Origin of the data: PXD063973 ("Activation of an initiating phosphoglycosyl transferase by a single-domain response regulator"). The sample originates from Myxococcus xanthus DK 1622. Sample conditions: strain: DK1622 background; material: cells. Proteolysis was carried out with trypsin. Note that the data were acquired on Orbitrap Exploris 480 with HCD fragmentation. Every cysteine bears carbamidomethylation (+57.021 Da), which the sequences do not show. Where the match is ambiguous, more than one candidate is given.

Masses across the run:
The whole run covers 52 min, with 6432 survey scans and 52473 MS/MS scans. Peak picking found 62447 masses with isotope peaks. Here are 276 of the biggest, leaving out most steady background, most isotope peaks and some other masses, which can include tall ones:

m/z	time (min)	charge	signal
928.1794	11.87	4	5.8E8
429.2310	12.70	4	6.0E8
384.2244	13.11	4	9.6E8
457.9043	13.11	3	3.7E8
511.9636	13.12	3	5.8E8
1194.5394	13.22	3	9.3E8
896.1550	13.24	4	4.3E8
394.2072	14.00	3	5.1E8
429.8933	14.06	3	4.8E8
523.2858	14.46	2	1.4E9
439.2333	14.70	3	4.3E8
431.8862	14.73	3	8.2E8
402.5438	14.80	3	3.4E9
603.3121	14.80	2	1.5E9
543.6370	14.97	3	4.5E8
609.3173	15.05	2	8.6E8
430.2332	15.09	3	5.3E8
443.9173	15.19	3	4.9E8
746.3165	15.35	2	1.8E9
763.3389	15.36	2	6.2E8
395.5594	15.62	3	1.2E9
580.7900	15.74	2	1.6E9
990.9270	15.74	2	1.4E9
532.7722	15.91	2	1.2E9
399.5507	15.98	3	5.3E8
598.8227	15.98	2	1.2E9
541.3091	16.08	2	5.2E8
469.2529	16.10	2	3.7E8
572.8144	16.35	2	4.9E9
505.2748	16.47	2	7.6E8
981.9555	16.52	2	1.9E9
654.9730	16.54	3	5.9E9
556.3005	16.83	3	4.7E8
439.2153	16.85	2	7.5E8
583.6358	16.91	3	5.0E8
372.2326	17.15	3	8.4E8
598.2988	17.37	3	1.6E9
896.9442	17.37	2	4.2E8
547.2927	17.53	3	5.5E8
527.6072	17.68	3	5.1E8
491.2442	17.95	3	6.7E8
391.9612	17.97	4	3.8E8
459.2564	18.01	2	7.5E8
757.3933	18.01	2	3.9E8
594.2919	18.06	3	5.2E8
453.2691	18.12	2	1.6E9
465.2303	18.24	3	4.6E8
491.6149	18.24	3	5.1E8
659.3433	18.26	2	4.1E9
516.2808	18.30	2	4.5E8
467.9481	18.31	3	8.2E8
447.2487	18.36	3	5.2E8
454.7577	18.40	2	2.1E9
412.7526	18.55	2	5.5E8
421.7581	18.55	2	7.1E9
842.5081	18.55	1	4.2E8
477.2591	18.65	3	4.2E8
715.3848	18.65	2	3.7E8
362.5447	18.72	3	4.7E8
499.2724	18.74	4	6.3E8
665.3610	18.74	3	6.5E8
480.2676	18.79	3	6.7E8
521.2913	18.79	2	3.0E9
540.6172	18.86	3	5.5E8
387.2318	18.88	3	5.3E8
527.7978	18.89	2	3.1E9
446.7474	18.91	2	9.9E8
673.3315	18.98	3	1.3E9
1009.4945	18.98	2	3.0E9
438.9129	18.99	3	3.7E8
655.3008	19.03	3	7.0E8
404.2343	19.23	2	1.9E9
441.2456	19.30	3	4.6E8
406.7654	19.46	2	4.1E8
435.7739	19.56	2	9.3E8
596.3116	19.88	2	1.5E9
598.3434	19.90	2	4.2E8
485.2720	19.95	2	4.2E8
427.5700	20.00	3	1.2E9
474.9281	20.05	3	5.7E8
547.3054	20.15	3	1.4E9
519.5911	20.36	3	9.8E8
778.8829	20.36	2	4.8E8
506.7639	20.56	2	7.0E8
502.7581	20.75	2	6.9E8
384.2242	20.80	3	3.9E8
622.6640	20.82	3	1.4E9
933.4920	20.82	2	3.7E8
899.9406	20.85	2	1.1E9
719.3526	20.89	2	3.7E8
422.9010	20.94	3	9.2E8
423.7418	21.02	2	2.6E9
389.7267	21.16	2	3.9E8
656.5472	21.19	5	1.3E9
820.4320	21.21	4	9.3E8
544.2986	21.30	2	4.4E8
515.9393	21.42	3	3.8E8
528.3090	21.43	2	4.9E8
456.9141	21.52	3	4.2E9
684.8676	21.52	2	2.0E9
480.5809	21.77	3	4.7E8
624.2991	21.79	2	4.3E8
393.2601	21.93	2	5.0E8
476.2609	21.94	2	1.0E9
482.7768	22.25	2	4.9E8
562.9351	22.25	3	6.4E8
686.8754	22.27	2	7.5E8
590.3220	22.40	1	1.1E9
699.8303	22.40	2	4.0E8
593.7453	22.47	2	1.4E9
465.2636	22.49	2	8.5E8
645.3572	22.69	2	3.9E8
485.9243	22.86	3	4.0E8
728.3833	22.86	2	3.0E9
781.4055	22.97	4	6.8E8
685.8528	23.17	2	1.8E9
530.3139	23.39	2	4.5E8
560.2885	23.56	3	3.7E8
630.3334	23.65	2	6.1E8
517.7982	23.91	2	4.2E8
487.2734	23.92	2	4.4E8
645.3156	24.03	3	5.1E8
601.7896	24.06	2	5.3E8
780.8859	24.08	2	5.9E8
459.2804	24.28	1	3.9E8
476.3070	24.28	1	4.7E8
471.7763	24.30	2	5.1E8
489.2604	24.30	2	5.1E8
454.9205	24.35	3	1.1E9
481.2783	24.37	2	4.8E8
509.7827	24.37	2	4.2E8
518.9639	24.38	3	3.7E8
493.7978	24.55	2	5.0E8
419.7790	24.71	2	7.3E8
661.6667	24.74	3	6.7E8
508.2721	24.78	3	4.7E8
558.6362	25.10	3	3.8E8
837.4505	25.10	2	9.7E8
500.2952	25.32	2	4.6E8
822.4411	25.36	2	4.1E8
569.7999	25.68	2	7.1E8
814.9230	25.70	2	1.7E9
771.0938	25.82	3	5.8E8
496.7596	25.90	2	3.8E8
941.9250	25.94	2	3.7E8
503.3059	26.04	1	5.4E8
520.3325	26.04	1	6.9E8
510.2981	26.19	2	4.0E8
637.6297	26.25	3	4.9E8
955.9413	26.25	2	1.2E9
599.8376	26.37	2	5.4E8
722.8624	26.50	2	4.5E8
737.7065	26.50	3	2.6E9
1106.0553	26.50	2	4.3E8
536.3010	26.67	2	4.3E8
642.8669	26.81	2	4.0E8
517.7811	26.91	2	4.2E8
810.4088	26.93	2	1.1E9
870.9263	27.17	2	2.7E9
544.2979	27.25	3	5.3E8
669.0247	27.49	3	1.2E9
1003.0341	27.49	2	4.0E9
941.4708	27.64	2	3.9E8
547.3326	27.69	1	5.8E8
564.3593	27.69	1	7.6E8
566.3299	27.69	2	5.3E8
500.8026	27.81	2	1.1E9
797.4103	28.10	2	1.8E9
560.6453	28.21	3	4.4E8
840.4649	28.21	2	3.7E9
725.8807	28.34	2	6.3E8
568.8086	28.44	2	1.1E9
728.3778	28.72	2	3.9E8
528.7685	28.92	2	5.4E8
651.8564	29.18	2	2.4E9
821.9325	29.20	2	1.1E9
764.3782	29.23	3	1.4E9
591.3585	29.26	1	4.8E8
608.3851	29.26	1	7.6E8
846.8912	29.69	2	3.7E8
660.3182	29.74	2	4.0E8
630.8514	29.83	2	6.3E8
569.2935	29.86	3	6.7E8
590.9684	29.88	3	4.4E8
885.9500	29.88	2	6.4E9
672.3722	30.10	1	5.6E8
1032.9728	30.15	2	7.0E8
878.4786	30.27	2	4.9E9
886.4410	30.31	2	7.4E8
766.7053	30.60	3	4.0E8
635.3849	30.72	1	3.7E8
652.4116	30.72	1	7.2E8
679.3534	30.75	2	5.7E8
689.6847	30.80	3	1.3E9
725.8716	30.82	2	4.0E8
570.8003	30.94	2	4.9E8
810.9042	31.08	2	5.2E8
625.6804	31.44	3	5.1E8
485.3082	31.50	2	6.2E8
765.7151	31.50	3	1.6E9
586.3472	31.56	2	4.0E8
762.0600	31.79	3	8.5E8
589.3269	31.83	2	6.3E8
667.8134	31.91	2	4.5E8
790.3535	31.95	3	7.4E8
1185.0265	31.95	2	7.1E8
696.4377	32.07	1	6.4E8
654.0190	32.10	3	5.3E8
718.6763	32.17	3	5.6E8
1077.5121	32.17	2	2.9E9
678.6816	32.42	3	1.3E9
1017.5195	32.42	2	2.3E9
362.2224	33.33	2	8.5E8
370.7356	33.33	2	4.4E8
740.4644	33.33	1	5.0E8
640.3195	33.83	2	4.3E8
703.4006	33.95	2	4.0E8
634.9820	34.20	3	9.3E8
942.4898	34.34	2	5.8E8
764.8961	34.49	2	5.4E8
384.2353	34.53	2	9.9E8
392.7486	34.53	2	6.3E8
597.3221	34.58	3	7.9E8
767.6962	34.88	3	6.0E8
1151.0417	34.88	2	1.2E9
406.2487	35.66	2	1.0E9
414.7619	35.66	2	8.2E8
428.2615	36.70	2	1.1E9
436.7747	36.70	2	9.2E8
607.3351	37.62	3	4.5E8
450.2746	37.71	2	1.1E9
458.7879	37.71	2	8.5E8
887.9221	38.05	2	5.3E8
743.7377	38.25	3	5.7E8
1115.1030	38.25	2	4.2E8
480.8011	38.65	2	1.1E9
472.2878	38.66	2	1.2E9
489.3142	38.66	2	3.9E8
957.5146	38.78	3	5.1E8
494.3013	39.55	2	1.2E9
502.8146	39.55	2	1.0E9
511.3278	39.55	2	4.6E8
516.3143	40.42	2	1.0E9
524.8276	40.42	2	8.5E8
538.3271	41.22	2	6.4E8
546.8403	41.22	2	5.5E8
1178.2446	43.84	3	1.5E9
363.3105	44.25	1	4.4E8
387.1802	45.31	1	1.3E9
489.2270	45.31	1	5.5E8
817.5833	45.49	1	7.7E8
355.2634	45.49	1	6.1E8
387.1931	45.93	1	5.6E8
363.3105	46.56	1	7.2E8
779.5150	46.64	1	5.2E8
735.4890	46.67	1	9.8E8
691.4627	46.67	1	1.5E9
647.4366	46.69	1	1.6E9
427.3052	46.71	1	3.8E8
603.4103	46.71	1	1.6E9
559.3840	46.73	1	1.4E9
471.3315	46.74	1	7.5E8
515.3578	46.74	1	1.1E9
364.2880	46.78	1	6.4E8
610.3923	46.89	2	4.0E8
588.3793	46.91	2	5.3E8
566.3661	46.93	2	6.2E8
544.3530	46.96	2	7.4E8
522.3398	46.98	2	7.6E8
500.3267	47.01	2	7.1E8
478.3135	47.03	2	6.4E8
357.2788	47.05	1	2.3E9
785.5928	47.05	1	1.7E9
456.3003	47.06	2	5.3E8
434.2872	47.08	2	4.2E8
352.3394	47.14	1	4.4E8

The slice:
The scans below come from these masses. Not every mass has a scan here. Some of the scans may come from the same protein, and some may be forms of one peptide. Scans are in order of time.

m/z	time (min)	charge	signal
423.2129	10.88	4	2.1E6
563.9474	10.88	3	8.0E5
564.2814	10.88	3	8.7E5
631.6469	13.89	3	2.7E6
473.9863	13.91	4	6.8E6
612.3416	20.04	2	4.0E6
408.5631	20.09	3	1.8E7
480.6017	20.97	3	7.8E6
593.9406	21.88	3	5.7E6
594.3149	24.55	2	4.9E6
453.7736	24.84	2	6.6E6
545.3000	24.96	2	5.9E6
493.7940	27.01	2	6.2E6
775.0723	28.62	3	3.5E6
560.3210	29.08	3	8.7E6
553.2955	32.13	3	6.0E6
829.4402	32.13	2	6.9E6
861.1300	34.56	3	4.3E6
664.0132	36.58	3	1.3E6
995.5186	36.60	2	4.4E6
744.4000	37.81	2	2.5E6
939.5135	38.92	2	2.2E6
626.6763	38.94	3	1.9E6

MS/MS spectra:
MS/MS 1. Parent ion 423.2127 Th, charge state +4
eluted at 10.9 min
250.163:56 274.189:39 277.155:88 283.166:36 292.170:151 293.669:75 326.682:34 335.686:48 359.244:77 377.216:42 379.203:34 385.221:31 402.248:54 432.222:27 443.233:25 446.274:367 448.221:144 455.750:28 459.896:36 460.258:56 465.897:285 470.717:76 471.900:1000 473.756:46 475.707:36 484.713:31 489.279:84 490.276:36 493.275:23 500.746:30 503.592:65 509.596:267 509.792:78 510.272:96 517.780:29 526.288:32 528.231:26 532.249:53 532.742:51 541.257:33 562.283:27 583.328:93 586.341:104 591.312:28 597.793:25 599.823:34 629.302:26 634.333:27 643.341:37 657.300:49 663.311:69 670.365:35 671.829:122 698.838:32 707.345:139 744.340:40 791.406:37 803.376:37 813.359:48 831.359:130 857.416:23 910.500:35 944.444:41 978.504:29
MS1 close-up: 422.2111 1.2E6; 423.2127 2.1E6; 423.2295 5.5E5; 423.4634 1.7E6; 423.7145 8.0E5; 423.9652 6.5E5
Rank 1: YLAGERDGASSHSLAR
Posterior probability: 99%
Explained peaks: 277.155 b2 | 283.166 y5-H2O²⁺ | 292.170 y5²⁺ | 326.682 y6-H2O²⁺ | 335.686 y6²⁺ | 359.244 y3 | 379.203 y7²⁺ | 443.233 y9²⁺ | 446.274 y4 | 448.221 y13³⁺ | 471.900 y14³⁺ | 500.746 y10²⁺ | 509.596 y15³⁺ | 583.328 y5 | 657.300 b13-H2O²⁺ | 663.311 y13-NH3²⁺ | 670.365 y6 | 671.829 y13²⁺ | 698.838 y14-NH3²⁺ | 707.345 y14²⁺

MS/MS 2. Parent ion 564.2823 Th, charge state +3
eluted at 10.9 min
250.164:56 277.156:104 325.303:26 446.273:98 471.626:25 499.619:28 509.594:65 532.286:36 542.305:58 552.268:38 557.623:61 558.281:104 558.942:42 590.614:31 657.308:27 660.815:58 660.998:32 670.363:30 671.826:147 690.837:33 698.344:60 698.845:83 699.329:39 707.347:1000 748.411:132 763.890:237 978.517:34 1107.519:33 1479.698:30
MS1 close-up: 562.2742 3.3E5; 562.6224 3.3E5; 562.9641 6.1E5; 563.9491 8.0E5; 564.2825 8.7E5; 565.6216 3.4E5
Rank 1: YLAGERDGASSHSLAR isolated at M+1
Posterior probability: 90%
Explained peaks: 277.156 b2 | 446.273 y4 | 509.594 y15³⁺ | 558.281 precursor-NH3³⁺ | 670.363 y6 | 671.826 y13²⁺ | 698.344 y14-H2O²⁺ | 698.845 y14-H2O²⁺ M+1 | 707.347 y14²⁺ | 763.890 y15²⁺ | 1107.519 b11

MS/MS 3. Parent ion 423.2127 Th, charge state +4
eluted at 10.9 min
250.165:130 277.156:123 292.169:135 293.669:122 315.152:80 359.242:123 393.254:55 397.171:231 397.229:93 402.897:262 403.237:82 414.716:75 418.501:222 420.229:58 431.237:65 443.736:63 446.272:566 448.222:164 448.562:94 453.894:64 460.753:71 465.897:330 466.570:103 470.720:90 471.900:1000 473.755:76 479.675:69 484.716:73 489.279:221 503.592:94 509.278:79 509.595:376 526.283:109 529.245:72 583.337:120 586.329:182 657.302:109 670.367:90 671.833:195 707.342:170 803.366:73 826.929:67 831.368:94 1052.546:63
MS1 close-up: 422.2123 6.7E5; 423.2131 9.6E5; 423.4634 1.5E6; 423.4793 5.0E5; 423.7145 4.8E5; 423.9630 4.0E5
The same precursor as scan 1 and at about the same time. Recurring here: that scan's y5, y5²⁺, y6, y13²⁺, y13³⁺, y14²⁺, y14³⁺ and y15³⁺.
Rank 1: YLAGERDGASSHSLAR
Posterior probability: 99%
Explained peaks: 277.156 b2 | 292.169 y5²⁺ | 359.242 y3 | 414.716 y8²⁺ | 446.272 y4 | 448.222 y13³⁺ | 471.900 y14³⁺ | 509.595 y15³⁺ | 583.337 y5 | 657.302 b13-H2O²⁺ | 670.367 y6 | 671.833 y13²⁺ | 707.342 y14²⁺

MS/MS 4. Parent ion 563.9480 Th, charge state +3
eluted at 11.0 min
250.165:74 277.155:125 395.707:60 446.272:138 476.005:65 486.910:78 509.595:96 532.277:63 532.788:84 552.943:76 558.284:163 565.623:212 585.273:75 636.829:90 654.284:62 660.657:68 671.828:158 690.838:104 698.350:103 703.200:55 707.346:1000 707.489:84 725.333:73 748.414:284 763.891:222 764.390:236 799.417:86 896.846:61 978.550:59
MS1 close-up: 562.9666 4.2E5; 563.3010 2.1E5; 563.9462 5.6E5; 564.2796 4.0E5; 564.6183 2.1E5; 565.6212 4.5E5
Same neutral mass as scan 1, at another charge and at about the same time. The peaks in common include that scan's b2, y4, y13²⁺, y14²⁺ and y15³⁺.
Rank 1: YLAGERDGASSHSLAR
Posterior probability: 90%
Explained peaks: 277.155 b2 | 446.272 y4 | 509.595 y15³⁺ | 671.828 y13²⁺ | 707.346 y14²⁺ | 763.891 y15²⁺ | 764.390 y15²⁺ M+1

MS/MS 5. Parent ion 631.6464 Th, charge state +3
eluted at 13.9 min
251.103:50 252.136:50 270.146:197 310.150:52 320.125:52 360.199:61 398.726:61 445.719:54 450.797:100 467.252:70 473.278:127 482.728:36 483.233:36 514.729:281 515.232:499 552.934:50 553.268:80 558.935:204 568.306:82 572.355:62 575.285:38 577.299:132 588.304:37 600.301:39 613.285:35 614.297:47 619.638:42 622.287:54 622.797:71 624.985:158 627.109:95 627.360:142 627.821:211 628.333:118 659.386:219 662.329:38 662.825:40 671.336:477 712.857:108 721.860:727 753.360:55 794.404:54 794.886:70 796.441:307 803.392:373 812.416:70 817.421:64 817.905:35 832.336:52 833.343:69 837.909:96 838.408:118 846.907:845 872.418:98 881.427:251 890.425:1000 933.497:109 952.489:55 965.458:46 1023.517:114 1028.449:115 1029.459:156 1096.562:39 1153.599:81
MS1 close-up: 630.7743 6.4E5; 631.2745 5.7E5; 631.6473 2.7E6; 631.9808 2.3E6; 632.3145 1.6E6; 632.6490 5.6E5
Rank 1: ISSYTSTGYHHSVLANR
Posterior probability: 99%
Explained peaks: 251.103 int(SY) | 270.146 b3-H2O | 360.199 y3 | 398.726 y7²⁺ | 467.252 y8²⁺ | 473.278 y4 | 572.355 y5 | 577.299 y10²⁺ | 627.821 y11²⁺ | 659.386 y6 | 662.329 y12-H2O²⁺ | 662.825 y12-NH3²⁺ | 671.336 y12²⁺ | 712.857 y13-H2O²⁺ | 721.860 y13²⁺ | 794.886 y14-NH3²⁺ | 796.441 y7 | 803.392 y14²⁺ | 837.909 y15-H2O²⁺ | 838.408 y15-NH3²⁺ | 846.907 y15²⁺ | 881.427 y16-H2O²⁺ | 890.425 y16²⁺ | 933.497 y8 | 1096.562 y9 | 1153.599 y10

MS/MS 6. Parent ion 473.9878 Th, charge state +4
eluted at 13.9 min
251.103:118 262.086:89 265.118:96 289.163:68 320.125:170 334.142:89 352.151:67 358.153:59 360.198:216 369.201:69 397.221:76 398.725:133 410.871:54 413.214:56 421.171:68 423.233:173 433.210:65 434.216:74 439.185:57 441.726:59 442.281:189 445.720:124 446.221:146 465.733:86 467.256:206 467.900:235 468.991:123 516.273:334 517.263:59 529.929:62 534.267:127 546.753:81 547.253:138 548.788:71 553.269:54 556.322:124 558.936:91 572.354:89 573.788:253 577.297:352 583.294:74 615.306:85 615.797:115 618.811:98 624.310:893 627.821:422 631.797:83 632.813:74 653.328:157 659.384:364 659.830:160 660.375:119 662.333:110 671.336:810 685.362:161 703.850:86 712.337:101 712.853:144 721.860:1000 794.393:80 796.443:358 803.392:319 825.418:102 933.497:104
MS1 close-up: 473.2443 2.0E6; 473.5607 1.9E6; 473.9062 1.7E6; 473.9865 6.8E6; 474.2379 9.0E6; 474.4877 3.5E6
Same neutral mass as scan 5, at another charge and at about the same time. Recurring here: that scan's y7²⁺, y8, y8²⁺, y10²⁺, y11²⁺, y12²⁺, y13²⁺ and y14²⁺.
Rank 1: ISSYTSTGYHHSVLANR
Posterior probability: 99%
Explained peaks: 251.103 int(SY) | 265.118 int(YT) | 289.163 y2 | 358.153 int(GYH) | 360.198 y3 | 398.725 y7²⁺ | 433.210 b4-H2O | 439.185 int(SSYT) | 467.256 y8²⁺ | 548.788 y9²⁺ | 572.354 y5 | 577.297 y10²⁺ | 618.811 y11-H2O²⁺ | 627.821 y11²⁺ | 659.384 y6 | 662.333 y12-H2O²⁺ | 671.336 y12²⁺ | 712.853 y13-H2O²⁺ | 721.860 y13²⁺ | 794.393 y14-H2O²⁺ | 796.443 y7 | 803.392 y14²⁺ | 933.497 y8
Probably co-isolated: STYNQLEDVHGR/3 at m/z 473.56, with 352.151 b3 | 369.201 y3 | 583.294 y5 | 712.337 y6 | 825.418 y7

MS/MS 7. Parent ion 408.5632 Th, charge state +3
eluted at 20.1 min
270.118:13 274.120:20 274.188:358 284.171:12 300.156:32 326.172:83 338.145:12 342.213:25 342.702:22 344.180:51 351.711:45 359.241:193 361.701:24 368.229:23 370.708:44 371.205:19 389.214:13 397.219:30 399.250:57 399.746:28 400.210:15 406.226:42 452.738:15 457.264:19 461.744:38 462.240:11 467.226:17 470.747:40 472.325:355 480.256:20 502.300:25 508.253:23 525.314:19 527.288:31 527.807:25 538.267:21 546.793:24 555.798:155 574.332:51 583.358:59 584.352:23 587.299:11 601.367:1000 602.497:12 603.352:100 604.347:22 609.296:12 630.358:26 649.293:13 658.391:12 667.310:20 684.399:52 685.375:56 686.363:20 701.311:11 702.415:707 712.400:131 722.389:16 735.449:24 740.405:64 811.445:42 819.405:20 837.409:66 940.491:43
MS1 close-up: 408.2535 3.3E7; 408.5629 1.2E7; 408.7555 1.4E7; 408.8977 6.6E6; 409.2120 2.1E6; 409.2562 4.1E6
Rank 1: LGIEAHTLDVR
Posterior probability: 99%
Explained peaks: 274.188 y2 | 300.156 int(GIE) | 338.145 int(EAH) | 361.701 b7²⁺ | 370.708 y6²⁺ | 371.205 y3-H2O | 389.214 y3 | 397.219 y7-H2O²⁺ | 406.226 y7²⁺ | 461.744 y8-H2O²⁺ | 462.240 y8-NH3²⁺ | 467.226 int(HTLD) | 470.747 y8²⁺ | 502.300 y4 | 527.288 y9²⁺ | 546.793 y10-H2O²⁺ | 555.798 y10²⁺ | 603.352 y5 | 722.389 b7 | 740.405 y6 | 811.445 y7 | 940.491 y8

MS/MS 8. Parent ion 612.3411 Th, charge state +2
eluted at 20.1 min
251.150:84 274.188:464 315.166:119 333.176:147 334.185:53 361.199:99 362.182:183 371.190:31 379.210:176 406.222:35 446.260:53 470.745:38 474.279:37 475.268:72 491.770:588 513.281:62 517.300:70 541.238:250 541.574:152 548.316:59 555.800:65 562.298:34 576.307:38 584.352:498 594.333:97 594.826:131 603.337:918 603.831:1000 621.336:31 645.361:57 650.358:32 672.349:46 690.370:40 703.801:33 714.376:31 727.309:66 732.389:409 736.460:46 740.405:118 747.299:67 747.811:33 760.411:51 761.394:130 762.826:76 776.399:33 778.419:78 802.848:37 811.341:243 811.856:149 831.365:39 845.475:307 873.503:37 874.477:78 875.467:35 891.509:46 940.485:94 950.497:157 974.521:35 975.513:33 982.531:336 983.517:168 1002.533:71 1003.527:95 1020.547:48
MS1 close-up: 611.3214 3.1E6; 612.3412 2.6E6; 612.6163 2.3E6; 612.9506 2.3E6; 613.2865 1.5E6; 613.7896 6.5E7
Same neutral mass as scan 7, at another charge and at about the same time. The peaks in common include that scan's y2, y6, y7²⁺, y8, y8²⁺ and y10²⁺.
Rank 1: LGIEAHTLDVR
Posterior probability: 99%
Explained peaks: 274.188 y2 | 371.190 int(GIEA) | 406.222 y7²⁺ | 470.745 y8²⁺ | 555.800 y10²⁺ | 603.831 precursor-NH3²⁺ | 621.336 b6 | 740.405 y6 | 940.485 y8 | 950.497 b9

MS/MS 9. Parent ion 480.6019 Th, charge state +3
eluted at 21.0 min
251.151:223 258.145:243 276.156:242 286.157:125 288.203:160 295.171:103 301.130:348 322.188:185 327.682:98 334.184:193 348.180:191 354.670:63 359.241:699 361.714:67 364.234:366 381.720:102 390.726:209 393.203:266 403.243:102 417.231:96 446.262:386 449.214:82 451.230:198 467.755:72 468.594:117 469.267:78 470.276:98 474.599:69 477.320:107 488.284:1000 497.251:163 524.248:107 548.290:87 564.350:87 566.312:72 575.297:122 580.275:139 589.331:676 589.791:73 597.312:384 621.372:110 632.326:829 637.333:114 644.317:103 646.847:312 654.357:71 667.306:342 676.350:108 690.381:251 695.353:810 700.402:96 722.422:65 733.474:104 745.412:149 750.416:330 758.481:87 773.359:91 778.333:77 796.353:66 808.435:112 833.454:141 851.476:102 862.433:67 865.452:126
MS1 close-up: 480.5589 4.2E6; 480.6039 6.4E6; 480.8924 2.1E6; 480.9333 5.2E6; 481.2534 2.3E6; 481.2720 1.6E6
Rank 1: LLHLSGETTEALR
Posterior probability: 99%
Explained peaks: 258.145 int(LSG) | 288.203 y2 | 295.171 y5²⁺ | 359.241 y3 | 364.234 b3 | 417.231 b8-H2O²⁺ | 467.755 b9-H2O²⁺ | 470.276 y4-H2O | 474.599 precursor-H2O³⁺ | 477.320 b4 | 488.284 y4 | 564.350 b5 | 589.331 y5 | 621.372 b6 | 690.381 y6 | 722.422 a7 | 750.416 b7 | 833.454 b8-H2O | 851.476 b8

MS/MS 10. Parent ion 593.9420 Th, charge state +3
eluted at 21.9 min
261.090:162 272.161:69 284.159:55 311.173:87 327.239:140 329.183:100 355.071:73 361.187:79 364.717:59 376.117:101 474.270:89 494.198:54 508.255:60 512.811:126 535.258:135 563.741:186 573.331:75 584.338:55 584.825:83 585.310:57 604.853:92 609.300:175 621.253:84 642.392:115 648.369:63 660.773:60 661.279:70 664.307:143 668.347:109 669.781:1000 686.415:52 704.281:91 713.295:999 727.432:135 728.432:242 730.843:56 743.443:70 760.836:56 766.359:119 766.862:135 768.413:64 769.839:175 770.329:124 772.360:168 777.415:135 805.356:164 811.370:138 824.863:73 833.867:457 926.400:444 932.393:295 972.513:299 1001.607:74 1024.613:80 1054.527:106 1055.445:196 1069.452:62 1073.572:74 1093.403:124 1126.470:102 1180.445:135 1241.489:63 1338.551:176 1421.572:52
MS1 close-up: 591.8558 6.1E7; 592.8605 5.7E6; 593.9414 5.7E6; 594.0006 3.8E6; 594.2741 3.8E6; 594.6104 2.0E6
Rank 1: LGALSPDGHCYTFDAR
Posterior probability: 99%
Explained peaks: 272.161 int(ALS) | 329.183 int(GALS) | 361.187 y3 | 508.255 y4 | 563.741 y9²⁺ | 609.300 y5 | 621.253 y10²⁺ | 660.773 y11-H2O²⁺ | 661.279 y11-H2O²⁺ M+1 | 669.781 y11²⁺ | 713.295 y12²⁺ | 760.836 y13-H2O²⁺ | 769.839 y13²⁺ | 772.360 y6 | 805.356 y14²⁺ | 824.863 y15-H2O²⁺ | 833.867 y15²⁺ | 932.393 y7 | 1069.452 y8 | 1126.470 y9 | 1241.489 y10 | 1338.551 y11
Probably co-isolated: MEDFESSWR/2 at m/z 593.75, with 261.090 b2 | 376.117 b3 | 535.258 y4 | 664.307 y5 | 811.370 y6 | 926.400 y7 | 1055.445 y8

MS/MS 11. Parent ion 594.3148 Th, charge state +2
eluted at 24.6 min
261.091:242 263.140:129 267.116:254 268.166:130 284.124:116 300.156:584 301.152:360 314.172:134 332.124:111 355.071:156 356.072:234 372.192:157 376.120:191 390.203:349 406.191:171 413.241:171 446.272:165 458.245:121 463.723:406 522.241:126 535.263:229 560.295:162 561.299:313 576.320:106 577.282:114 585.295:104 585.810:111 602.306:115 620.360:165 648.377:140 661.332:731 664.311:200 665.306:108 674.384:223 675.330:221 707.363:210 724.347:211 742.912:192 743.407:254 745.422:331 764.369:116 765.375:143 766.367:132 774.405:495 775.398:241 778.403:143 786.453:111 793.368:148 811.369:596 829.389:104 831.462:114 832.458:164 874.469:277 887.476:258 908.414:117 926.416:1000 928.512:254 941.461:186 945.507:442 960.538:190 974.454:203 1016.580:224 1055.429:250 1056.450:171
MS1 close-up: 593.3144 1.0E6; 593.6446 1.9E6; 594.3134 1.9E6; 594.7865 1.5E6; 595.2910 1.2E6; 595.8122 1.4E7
Rank 1: ELAEALDAVTR
Posterior probability: 99%
Explained peaks: 314.172 b3 | 446.272 y4 | 561.299 y5 | 585.810 precursor-NH3²⁺ | 674.384 y6 | 724.347 b7-H2O | 745.422 y7 | 874.469 y8 | 945.507 y9

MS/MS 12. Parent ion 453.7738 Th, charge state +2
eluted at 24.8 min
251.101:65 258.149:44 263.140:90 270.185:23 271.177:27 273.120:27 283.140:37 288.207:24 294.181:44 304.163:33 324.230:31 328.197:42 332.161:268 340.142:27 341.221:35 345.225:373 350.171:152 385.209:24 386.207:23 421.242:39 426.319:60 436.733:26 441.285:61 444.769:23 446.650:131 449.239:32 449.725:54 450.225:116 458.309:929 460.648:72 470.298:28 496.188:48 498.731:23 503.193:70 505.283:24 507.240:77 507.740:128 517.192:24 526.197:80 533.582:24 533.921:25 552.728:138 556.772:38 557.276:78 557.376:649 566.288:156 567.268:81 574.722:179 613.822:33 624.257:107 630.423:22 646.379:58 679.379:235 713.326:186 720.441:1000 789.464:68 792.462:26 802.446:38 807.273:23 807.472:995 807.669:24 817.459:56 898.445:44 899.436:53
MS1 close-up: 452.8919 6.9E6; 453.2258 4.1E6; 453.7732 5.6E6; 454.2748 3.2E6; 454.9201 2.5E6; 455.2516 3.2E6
Rank 1: VSYVLGLR
Posterior probability: 99%
Explained peaks: 251.101 int(SY) | 263.140 int(YV) | 271.177 y2-NH3 | 288.207 y2 | 328.197 y3-NH3 | 332.161 b3-H2O | 345.225 y3 | 350.171 b3 | 421.242 a4 | 441.285 y4-NH3 | 444.769 precursor-H2O²⁺ | 449.239 b4 | 458.309 y4 | 557.376 y5 | 720.441 y6 | 789.464 y7-H2O | 807.472 y7

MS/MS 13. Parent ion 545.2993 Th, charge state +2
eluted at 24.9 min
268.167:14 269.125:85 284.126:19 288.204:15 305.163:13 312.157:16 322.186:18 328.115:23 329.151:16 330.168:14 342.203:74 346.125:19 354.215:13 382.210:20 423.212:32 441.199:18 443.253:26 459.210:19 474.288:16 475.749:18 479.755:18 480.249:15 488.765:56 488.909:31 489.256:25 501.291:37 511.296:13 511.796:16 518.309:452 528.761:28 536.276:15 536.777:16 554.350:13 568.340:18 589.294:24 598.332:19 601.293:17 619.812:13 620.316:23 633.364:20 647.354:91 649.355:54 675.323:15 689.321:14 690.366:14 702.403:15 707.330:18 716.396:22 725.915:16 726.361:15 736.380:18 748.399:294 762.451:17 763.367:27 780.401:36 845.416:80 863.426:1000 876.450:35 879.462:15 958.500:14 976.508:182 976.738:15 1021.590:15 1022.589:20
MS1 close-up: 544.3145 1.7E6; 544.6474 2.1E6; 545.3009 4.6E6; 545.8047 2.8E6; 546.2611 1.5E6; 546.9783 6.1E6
Rank 1: LLDTEPVFR
Posterior probability: 99%
Explained peaks: 305.163 y2-NH3 | 312.157 int(LDT-H2O) | 322.186 y2 | 328.115 int(DTE-H2O) | 330.168 int(LDT) | 342.203 b3 | 346.125 int(DTE) | 423.212 y7-H2O²⁺ | 443.253 b4 | 459.210 int(LDTE) | 479.755 y8-H2O²⁺ | 480.249 y8-NH3²⁺ | 488.765 y8²⁺ | 501.291 y4-NH3 | 518.309 y4 | 536.777 precursor-NH3²⁺ | 647.354 y5 | 748.399 y6 | 845.416 y7-H2O | 863.426 y7 | 958.500 y8-H2O | 976.508 y8

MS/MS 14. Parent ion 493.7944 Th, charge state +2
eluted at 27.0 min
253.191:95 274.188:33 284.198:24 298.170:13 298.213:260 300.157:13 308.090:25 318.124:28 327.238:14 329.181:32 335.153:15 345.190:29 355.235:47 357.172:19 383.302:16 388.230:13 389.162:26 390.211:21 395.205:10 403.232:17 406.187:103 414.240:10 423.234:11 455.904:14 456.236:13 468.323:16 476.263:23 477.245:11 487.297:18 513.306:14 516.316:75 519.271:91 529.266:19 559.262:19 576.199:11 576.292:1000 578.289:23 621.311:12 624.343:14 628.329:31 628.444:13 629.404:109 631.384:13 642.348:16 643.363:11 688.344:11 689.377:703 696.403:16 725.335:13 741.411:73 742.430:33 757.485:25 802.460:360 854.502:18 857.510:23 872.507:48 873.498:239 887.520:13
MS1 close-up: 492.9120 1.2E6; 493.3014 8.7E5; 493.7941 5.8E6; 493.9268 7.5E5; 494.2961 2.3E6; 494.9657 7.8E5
Rank 1: IAIIGLACR
Posterior probability: 99%
Explained peaks: 284.198 int(IIG) | 298.213 b3 | 318.124 y2-NH3 | 335.153 y2 | 345.190 y6²⁺ | 355.235 int(AIIG) | 389.162 y3-NH3 | 406.187 y3 | 468.323 b5 | 519.271 y4 | 559.262 y5-NH3 | 576.292 y5 | 689.377 y6 | 802.460 y7 | 873.498 y8

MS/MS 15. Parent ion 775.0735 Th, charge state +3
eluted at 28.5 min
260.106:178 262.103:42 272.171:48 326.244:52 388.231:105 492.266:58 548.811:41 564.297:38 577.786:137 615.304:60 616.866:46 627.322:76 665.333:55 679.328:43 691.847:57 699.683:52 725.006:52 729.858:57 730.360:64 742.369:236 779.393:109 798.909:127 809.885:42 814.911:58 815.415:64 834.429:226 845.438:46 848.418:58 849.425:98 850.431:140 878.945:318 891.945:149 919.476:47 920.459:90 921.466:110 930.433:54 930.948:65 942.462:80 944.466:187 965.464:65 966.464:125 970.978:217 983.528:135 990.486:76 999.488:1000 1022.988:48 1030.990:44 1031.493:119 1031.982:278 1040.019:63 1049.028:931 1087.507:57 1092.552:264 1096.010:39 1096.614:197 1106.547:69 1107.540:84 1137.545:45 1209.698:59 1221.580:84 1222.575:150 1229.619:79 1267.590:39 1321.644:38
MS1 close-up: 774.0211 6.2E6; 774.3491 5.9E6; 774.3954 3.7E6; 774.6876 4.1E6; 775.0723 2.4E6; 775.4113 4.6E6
Rank 1: LLVGGTDAITEVPPDRWDVNR
Posterior probability: 99%
Explained peaks: 326.244 b3 | 388.231 y3 | 577.786 y9²⁺ | 627.322 y10²⁺ | 691.847 y11²⁺ | 699.683 y19³⁺ | 742.369 y12²⁺ | 798.909 y13²⁺ | 834.429 y14²⁺ | 845.438 y6 | 891.945 y15²⁺ | 942.462 y16²⁺ | 970.978 y17²⁺ | 990.486 y18-H2O²⁺ | 999.488 y18²⁺ | 1040.019 y19-H2O²⁺ | 1049.028 y19²⁺ | 1137.545 y9-NH3

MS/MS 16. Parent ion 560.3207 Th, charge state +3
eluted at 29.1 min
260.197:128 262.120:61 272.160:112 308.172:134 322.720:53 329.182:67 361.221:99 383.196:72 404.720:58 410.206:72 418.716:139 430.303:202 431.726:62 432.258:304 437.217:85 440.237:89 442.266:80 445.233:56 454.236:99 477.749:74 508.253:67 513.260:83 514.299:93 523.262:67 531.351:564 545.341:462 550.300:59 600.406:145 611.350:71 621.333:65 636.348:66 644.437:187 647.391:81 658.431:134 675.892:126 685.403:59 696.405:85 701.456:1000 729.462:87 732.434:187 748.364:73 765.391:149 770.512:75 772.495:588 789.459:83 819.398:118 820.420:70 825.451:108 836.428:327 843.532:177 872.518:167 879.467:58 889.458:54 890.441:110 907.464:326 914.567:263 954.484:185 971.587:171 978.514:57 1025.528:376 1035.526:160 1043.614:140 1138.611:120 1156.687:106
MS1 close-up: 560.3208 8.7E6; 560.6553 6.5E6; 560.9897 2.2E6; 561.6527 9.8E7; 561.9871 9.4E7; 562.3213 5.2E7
Rank 1: TNIGHLEAAAGITGLIK
Posterior probability: 99%
Explained peaks: 260.197 y2 | 272.160 int(GIT) | 308.172 int(IGH) | 322.720 y6²⁺ | 329.182 b3 | 383.196 b7²⁺ | 410.206 b8-NH3²⁺ | 418.716 b8²⁺ | 430.303 y4 | 437.217 int(GHLE) | 445.233 b9-H2O²⁺ | 454.236 b9²⁺ | 523.262 b5 | 531.351 y5 | 636.348 b6 | 644.437 y6 | 675.892 y14²⁺ | 701.456 y7 | 732.434 y15²⁺ | 748.364 b7-NH3 | 765.391 b7 | 772.495 y8 | 789.459 y16²⁺ | 819.398 b8-NH3 | 836.428 b8 | 843.532 y9 | 879.467 a9 | 889.458 b9-H2O | 890.441 b9-NH3 | 907.464 b9 | 914.567 y10 | 1035.526 b11 | 1043.614 y11 | 1156.687 y12

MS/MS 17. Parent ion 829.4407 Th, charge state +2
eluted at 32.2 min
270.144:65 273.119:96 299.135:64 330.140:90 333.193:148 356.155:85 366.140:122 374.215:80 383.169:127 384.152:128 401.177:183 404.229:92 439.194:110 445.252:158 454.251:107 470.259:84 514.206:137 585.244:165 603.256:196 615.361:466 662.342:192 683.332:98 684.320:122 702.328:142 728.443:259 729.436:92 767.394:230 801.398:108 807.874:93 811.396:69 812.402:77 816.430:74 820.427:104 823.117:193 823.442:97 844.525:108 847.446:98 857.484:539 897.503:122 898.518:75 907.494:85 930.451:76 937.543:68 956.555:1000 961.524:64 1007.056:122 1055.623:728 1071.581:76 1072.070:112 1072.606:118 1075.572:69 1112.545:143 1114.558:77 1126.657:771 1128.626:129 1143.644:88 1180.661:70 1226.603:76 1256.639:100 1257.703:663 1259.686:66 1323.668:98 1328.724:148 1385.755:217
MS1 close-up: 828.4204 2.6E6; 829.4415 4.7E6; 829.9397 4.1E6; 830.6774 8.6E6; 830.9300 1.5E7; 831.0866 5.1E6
Rank 1: SGQGAMAVVELGLAQAR
Posterior probability: 99%
Explained peaks: 273.119 b3 | 330.140 b4 | 374.215 y3 | 383.169 b5-H2O | 384.152 b5-NH3 | 401.177 b5 | 445.252 y4 | 514.206 b6-H2O | 585.244 b7-H2O | 603.256 b7 | 615.361 y6 | 684.320 b8-H2O | 702.328 b8 | 728.443 y7 | 801.398 b9 | 820.427 precursor-H2O²⁺ | 857.484 y8 | 956.555 y9 | 1055.623 y10 | 1126.657 y11 | 1257.703 y12 | 1328.724 y13 | 1385.755 y14

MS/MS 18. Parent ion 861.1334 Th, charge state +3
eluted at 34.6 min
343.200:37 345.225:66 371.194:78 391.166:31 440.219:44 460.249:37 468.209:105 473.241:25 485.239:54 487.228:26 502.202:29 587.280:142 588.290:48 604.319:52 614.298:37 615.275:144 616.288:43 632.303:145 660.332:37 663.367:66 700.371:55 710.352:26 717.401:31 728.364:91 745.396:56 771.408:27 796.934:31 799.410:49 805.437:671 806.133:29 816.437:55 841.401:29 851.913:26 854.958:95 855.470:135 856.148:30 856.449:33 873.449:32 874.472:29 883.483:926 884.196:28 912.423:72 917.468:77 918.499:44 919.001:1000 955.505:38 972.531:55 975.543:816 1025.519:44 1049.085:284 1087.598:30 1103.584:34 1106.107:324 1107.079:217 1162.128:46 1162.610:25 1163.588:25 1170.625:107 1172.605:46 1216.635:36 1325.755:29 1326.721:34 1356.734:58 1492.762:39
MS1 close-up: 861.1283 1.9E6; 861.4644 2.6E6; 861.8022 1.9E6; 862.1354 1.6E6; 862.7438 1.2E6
Rank 1: AGLENFLAGVPRPGVSVGTVAEDAVR
Posterior probability: 99%
Explained peaks: 343.200 a4 | 345.225 y3 | 371.194 b4 | 391.166 int(ENF) | 460.249 y4 | 468.209 b5-NH3 | 485.239 b5 | 614.298 b6-H2O | 615.275 b6-NH3 | 632.303 b6 | 660.332 y6 | 728.364 b7-NH3 | 745.396 b7 | 796.934 y16-NH3²⁺ | 799.410 b8-NH3 | 805.437 y16²⁺ | 816.437 b8 | 854.958 y17²⁺ | 855.470 precursor-NH3³⁺ | 873.449 b9 | 874.472 y18-H2O²⁺ | 883.483 y18²⁺ | 917.468 y9 | 919.001 y19²⁺ | 955.505 b10-NH3 | 972.531 b10 | 975.543 y20²⁺ | 1049.085 y21²⁺ | 1103.584 y11 | 1106.107 y22²⁺ | 1162.128 y23-NH3²⁺ | 1170.625 y23²⁺ | 1356.734 y14

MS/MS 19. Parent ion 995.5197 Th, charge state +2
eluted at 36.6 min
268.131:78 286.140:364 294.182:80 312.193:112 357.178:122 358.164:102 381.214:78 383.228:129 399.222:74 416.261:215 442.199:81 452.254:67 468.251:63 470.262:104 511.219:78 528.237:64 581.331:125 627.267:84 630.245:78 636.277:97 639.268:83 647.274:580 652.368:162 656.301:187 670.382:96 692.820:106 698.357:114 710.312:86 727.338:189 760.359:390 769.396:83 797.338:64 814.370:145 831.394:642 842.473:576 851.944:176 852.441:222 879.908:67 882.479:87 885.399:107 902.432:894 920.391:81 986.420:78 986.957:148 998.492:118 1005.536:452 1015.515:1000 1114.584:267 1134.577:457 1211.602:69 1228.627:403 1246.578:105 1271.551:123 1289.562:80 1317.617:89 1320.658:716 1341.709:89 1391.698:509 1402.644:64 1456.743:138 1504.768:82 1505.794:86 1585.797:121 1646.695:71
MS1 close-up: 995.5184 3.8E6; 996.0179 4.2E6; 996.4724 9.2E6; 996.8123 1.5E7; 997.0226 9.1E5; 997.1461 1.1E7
Rank 1: SLSPTLAWEYPTLDGLAR
Posterior probability: 90%
Explained peaks: 294.182 int(PTL-H2O) | 312.193 int(PTL) | 383.228 int(PTLA) | 399.222 int(LSPT) | 416.261 y4 | 581.331 b6-H2O | 652.368 b7-H2O | 670.382 b7 | 842.473 y8 | 851.944 y15²⁺ | 852.441 y15²⁺ M+1 | 1005.536 y9 | 1134.577 y10 | 1320.658 y11 | 1391.698 y12 | 1504.768 y13
Probably co-isolated: DVAAGNQASGDTTTLEDLNVLAALRQNDD/3 at m/z 996.48, with 286.140 b3 | 357.178 b4 | 647.274 y5 | 656.301 b7 | 727.338 b8 | 760.359 y6 | 814.370 b9 | 831.394 y7 | 902.432 y8 | 986.420 b11 | 1015.515 y9 | 1114.584 y10 | 1228.627 y11 | 1289.562 b14 | 1341.709 y12 | 1402.644 b15 | 1456.743 y13

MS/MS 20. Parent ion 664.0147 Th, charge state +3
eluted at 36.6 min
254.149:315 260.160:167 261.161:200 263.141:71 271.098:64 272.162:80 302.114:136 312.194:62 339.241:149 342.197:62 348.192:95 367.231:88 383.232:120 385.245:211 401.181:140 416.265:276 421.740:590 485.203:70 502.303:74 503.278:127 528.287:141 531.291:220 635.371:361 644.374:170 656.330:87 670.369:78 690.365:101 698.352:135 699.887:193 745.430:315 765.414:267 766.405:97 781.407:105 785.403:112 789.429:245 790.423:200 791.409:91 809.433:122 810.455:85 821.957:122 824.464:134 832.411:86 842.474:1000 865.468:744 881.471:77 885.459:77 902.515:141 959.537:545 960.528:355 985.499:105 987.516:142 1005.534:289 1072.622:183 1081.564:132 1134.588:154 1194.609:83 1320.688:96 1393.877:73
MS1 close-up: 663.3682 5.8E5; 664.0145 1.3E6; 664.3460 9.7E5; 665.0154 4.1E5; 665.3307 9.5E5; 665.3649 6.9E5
The same neutral mass as scan 19, at another charge and at about the same time. The peaks in common include scan 19's b7, y4, y8, y9 and y10.
Rank 1: SLSPTLAWEYPTLDGLAR
Posterior probability: 90%
Explained peaks: 260.160 a3 | 312.194 int(PTL) | 383.232 int(PTLA) | 416.265 y4 | 421.740 y8²⁺ | 503.278 y9²⁺ | 531.291 y5 | 644.374 y6 | 670.369 b7 | 698.352 int(PTLAWE) | 745.430 y7 | 824.464 y8-H2O | 842.474 y8 | 985.499 b9 | 987.516 y9-H2O | 1005.534 y9 | 1134.588 y10

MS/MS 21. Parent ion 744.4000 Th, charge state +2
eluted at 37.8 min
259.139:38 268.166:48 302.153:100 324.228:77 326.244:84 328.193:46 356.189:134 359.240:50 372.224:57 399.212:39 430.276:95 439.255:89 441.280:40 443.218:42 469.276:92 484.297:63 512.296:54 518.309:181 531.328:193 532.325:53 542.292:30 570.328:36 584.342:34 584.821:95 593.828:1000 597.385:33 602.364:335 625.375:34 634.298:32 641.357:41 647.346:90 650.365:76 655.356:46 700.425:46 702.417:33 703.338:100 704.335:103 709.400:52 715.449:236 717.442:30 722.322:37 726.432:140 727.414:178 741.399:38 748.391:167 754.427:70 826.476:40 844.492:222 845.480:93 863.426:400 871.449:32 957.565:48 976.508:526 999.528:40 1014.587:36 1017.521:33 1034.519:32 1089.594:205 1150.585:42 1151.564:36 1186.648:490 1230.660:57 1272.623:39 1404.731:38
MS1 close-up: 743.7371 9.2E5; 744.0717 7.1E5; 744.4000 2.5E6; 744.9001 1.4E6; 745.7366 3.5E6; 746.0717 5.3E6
Against scan 13, the neutral mass is about 398.20 Da heavier. Shared peaks include that scan's y4, y5, y6, y7 and y8.
Rank 1: MGLPLLDTEPVFR
Posterior probability: 99%
Explained peaks: 268.166 int(GLP) | 302.153 b3 | 324.228 int(LPL) | 399.212 b4 | 439.255 int(PLLD) | 484.297 a5 | 512.296 b5 | 518.309 y4 | 584.821 y10-H2O²⁺ | 593.828 y10²⁺ | 625.375 b6 | 641.357 y11-H2O²⁺ | 647.346 y5 | 650.365 y11²⁺ | 748.391 y6 | 863.426 y7 | 976.508 y8 | 1089.594 y9 | 1186.648 y10
Probably co-isolated: VLIVDDVASSGDTLELATALAR/3 at m/z 743.74, with 326.244 b3 | 359.240 y3 | 430.276 y4 | 531.328 y5 | 602.364 y6 | 715.449 y7 | 844.492 y8 | 1404.731 y14

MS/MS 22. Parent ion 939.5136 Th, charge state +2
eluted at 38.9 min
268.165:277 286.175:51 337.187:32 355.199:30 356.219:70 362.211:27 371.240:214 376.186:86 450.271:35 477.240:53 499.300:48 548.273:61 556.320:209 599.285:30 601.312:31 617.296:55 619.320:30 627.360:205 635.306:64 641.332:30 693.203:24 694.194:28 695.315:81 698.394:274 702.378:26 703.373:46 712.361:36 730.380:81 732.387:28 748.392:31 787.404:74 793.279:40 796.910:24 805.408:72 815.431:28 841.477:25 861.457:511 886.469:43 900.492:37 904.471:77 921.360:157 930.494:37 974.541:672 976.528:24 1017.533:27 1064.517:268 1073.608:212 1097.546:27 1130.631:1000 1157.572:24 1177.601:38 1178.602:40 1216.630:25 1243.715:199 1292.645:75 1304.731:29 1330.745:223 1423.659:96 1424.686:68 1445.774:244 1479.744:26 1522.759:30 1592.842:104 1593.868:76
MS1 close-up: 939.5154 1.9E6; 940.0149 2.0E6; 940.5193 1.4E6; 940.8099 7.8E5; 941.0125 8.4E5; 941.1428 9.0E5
Rank 1: ATLFDSLGVLYAAGQPVR
Posterior probability: 99%
Explained peaks: 268.165 b3-H2O | 286.175 b3 | 371.240 y3 | 376.186 int(LFD) | 499.300 y4 | 548.273 b5 | 556.320 y5 | 617.296 b6-H2O | 627.360 y6 | 635.306 b6 | 698.394 y7 | 730.380 b7-H2O | 748.392 b7 | 787.404 b8-H2O | 805.408 b8 | 861.457 y8 | 886.469 b9-H2O | 904.471 b9 | 930.494 precursor-H2O²⁺ | 974.541 y9 | 1073.608 y10 | 1130.631 y11 | 1243.715 y12 | 1330.745 y13 | 1445.774 y14 | 1592.842 y15

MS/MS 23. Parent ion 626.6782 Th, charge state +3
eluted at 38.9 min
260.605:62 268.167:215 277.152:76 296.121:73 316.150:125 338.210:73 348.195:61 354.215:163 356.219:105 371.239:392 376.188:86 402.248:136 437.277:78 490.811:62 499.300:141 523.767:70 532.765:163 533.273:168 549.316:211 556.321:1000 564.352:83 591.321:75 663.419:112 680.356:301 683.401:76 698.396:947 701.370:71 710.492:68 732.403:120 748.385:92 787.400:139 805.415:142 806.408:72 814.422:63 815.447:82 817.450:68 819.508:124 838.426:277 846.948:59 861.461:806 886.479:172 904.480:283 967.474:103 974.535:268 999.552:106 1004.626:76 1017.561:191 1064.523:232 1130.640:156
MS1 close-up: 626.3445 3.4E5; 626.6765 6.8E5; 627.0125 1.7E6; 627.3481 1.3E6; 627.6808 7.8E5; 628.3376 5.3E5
Same neutral mass as scan 22, at another charge and at about the same time. Shared peaks include scan 22's b9, y3, y4, y5, y7, y8, y9 and y11.
Rank 1: ATLFDSLGVLYAAGQPVR
Posterior probability: 90%
Explained peaks: 268.167 b3-H2O | 316.150 int(DSL) | 348.195 int(LYA) | 354.215 y3-NH3 | 371.239 y3 | 376.188 int(LFD) | 499.300 y4 | 556.321 y5 | 698.396 y7 | 748.385 b7 | 787.400 b8-H2O | 805.415 b8 | 861.461 y8 | 886.479 b9-H2O | 904.480 b9 | 974.535 y9 | 999.552 b10-H2O | 1017.561 b10 | 1130.640 y11
Probably co-isolated: ELLVMDLPESAMFVQR/3 at m/z 626.65, with 356.219 b3 | 402.248 y3 | 549.316 y4 | 680.356 y5 | 838.426 y7 | 967.474 y8 | 1064.523 y9

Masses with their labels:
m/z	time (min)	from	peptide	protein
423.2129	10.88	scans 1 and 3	YLAGERDGASSHSLAR	Polyketide synthase type I (Q1D3S5)
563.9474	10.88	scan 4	YLAGERDGASSHSLAR	Polyketide synthase type I (Q1D3S5)
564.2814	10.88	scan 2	YLAGERDGASSHSLAR isolated at M+1	Polyketide synthase type I (Q1D3S5)
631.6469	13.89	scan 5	ISSYTSTGYHHSVLANR	Polyketide synthase type I (Q1D3S5)
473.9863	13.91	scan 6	ISSYTSTGYHHSVLANR	Polyketide synthase type I (Q1D3S5)
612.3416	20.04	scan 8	LGIEAHTLDVR	Polyketide synthase type I (Q1D3S5)
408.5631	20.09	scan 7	LGIEAHTLDVR	Polyketide synthase type I (Q1D3S5)
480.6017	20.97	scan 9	LLHLSGETTEALR	Polyketide synthase type I (Q1D3S5)
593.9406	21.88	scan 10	LGALSPDGHCYTFDAR	Polyketide synthase type I (Q1D3S5)
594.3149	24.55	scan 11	ELAEALDAVTR	Polyketide synthase type I (Q1D3S5)
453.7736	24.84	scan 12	VSYVLGLR	Polyketide synthase type I (Q1D3S5)
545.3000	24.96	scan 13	LLDTEPVFR	Polyketide synthase type I (Q1D3S5)
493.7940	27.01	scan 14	IAIIGLACR	Polyketide synthase type I (Q1D3S5)
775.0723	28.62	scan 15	LLVGGTDAITEVPPDRWDVNR	Polyketide synthase type I (Q1D3S5)
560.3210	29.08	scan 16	TNIGHLEAAAGITGLIK	Polyketide synthase type I (Q1D3S5)
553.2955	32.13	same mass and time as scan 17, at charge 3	SGQGAMAVVELGLAQAR	Polyketide synthase type I (Q1D3S5)
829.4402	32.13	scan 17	SGQGAMAVVELGLAQAR	Polyketide synthase type I (Q1D3S5)
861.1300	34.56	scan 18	AGLENFLAGVPRPGVSVGTVAEDAVR	Polyketide synthase type I (Q1D3S5)
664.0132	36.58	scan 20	SLSPTLAWEYPTLDGLAR	Polyketide synthase type I (Q1D3S5)
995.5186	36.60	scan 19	SLSPTLAWEYPTLDGLAR	Polyketide synthase type I (Q1D3S5)
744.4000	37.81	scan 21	MGLPLLDTEPVFR	Polyketide synthase type I (Q1D3S5)
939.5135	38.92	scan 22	ATLFDSLGVLYAAGQPVR	Polyketide synthase type I (Q1D3S5)
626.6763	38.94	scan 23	ATLFDSLGVLYAAGQPVR	Polyketide synthase type I (Q1D3S5)

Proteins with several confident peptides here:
- Scans 1, 2, 3, 4, 5, 6, 7, 8, 9, 10, 11, 12, 13, 14, 15, 16, 17, 18, 19, 20, 21, 22 and 23: 16 peptides of Polyketide synthase type I (MXAN_4530, Q1D3S5). These scans cover residues 89-99, 126-159, 167-175, 188-208, 302-326, 378-393, 507-523, 597-609, 657-682, 698-710, 988-1005, 1080-1090 and 1235-1251 of its 2417 residues.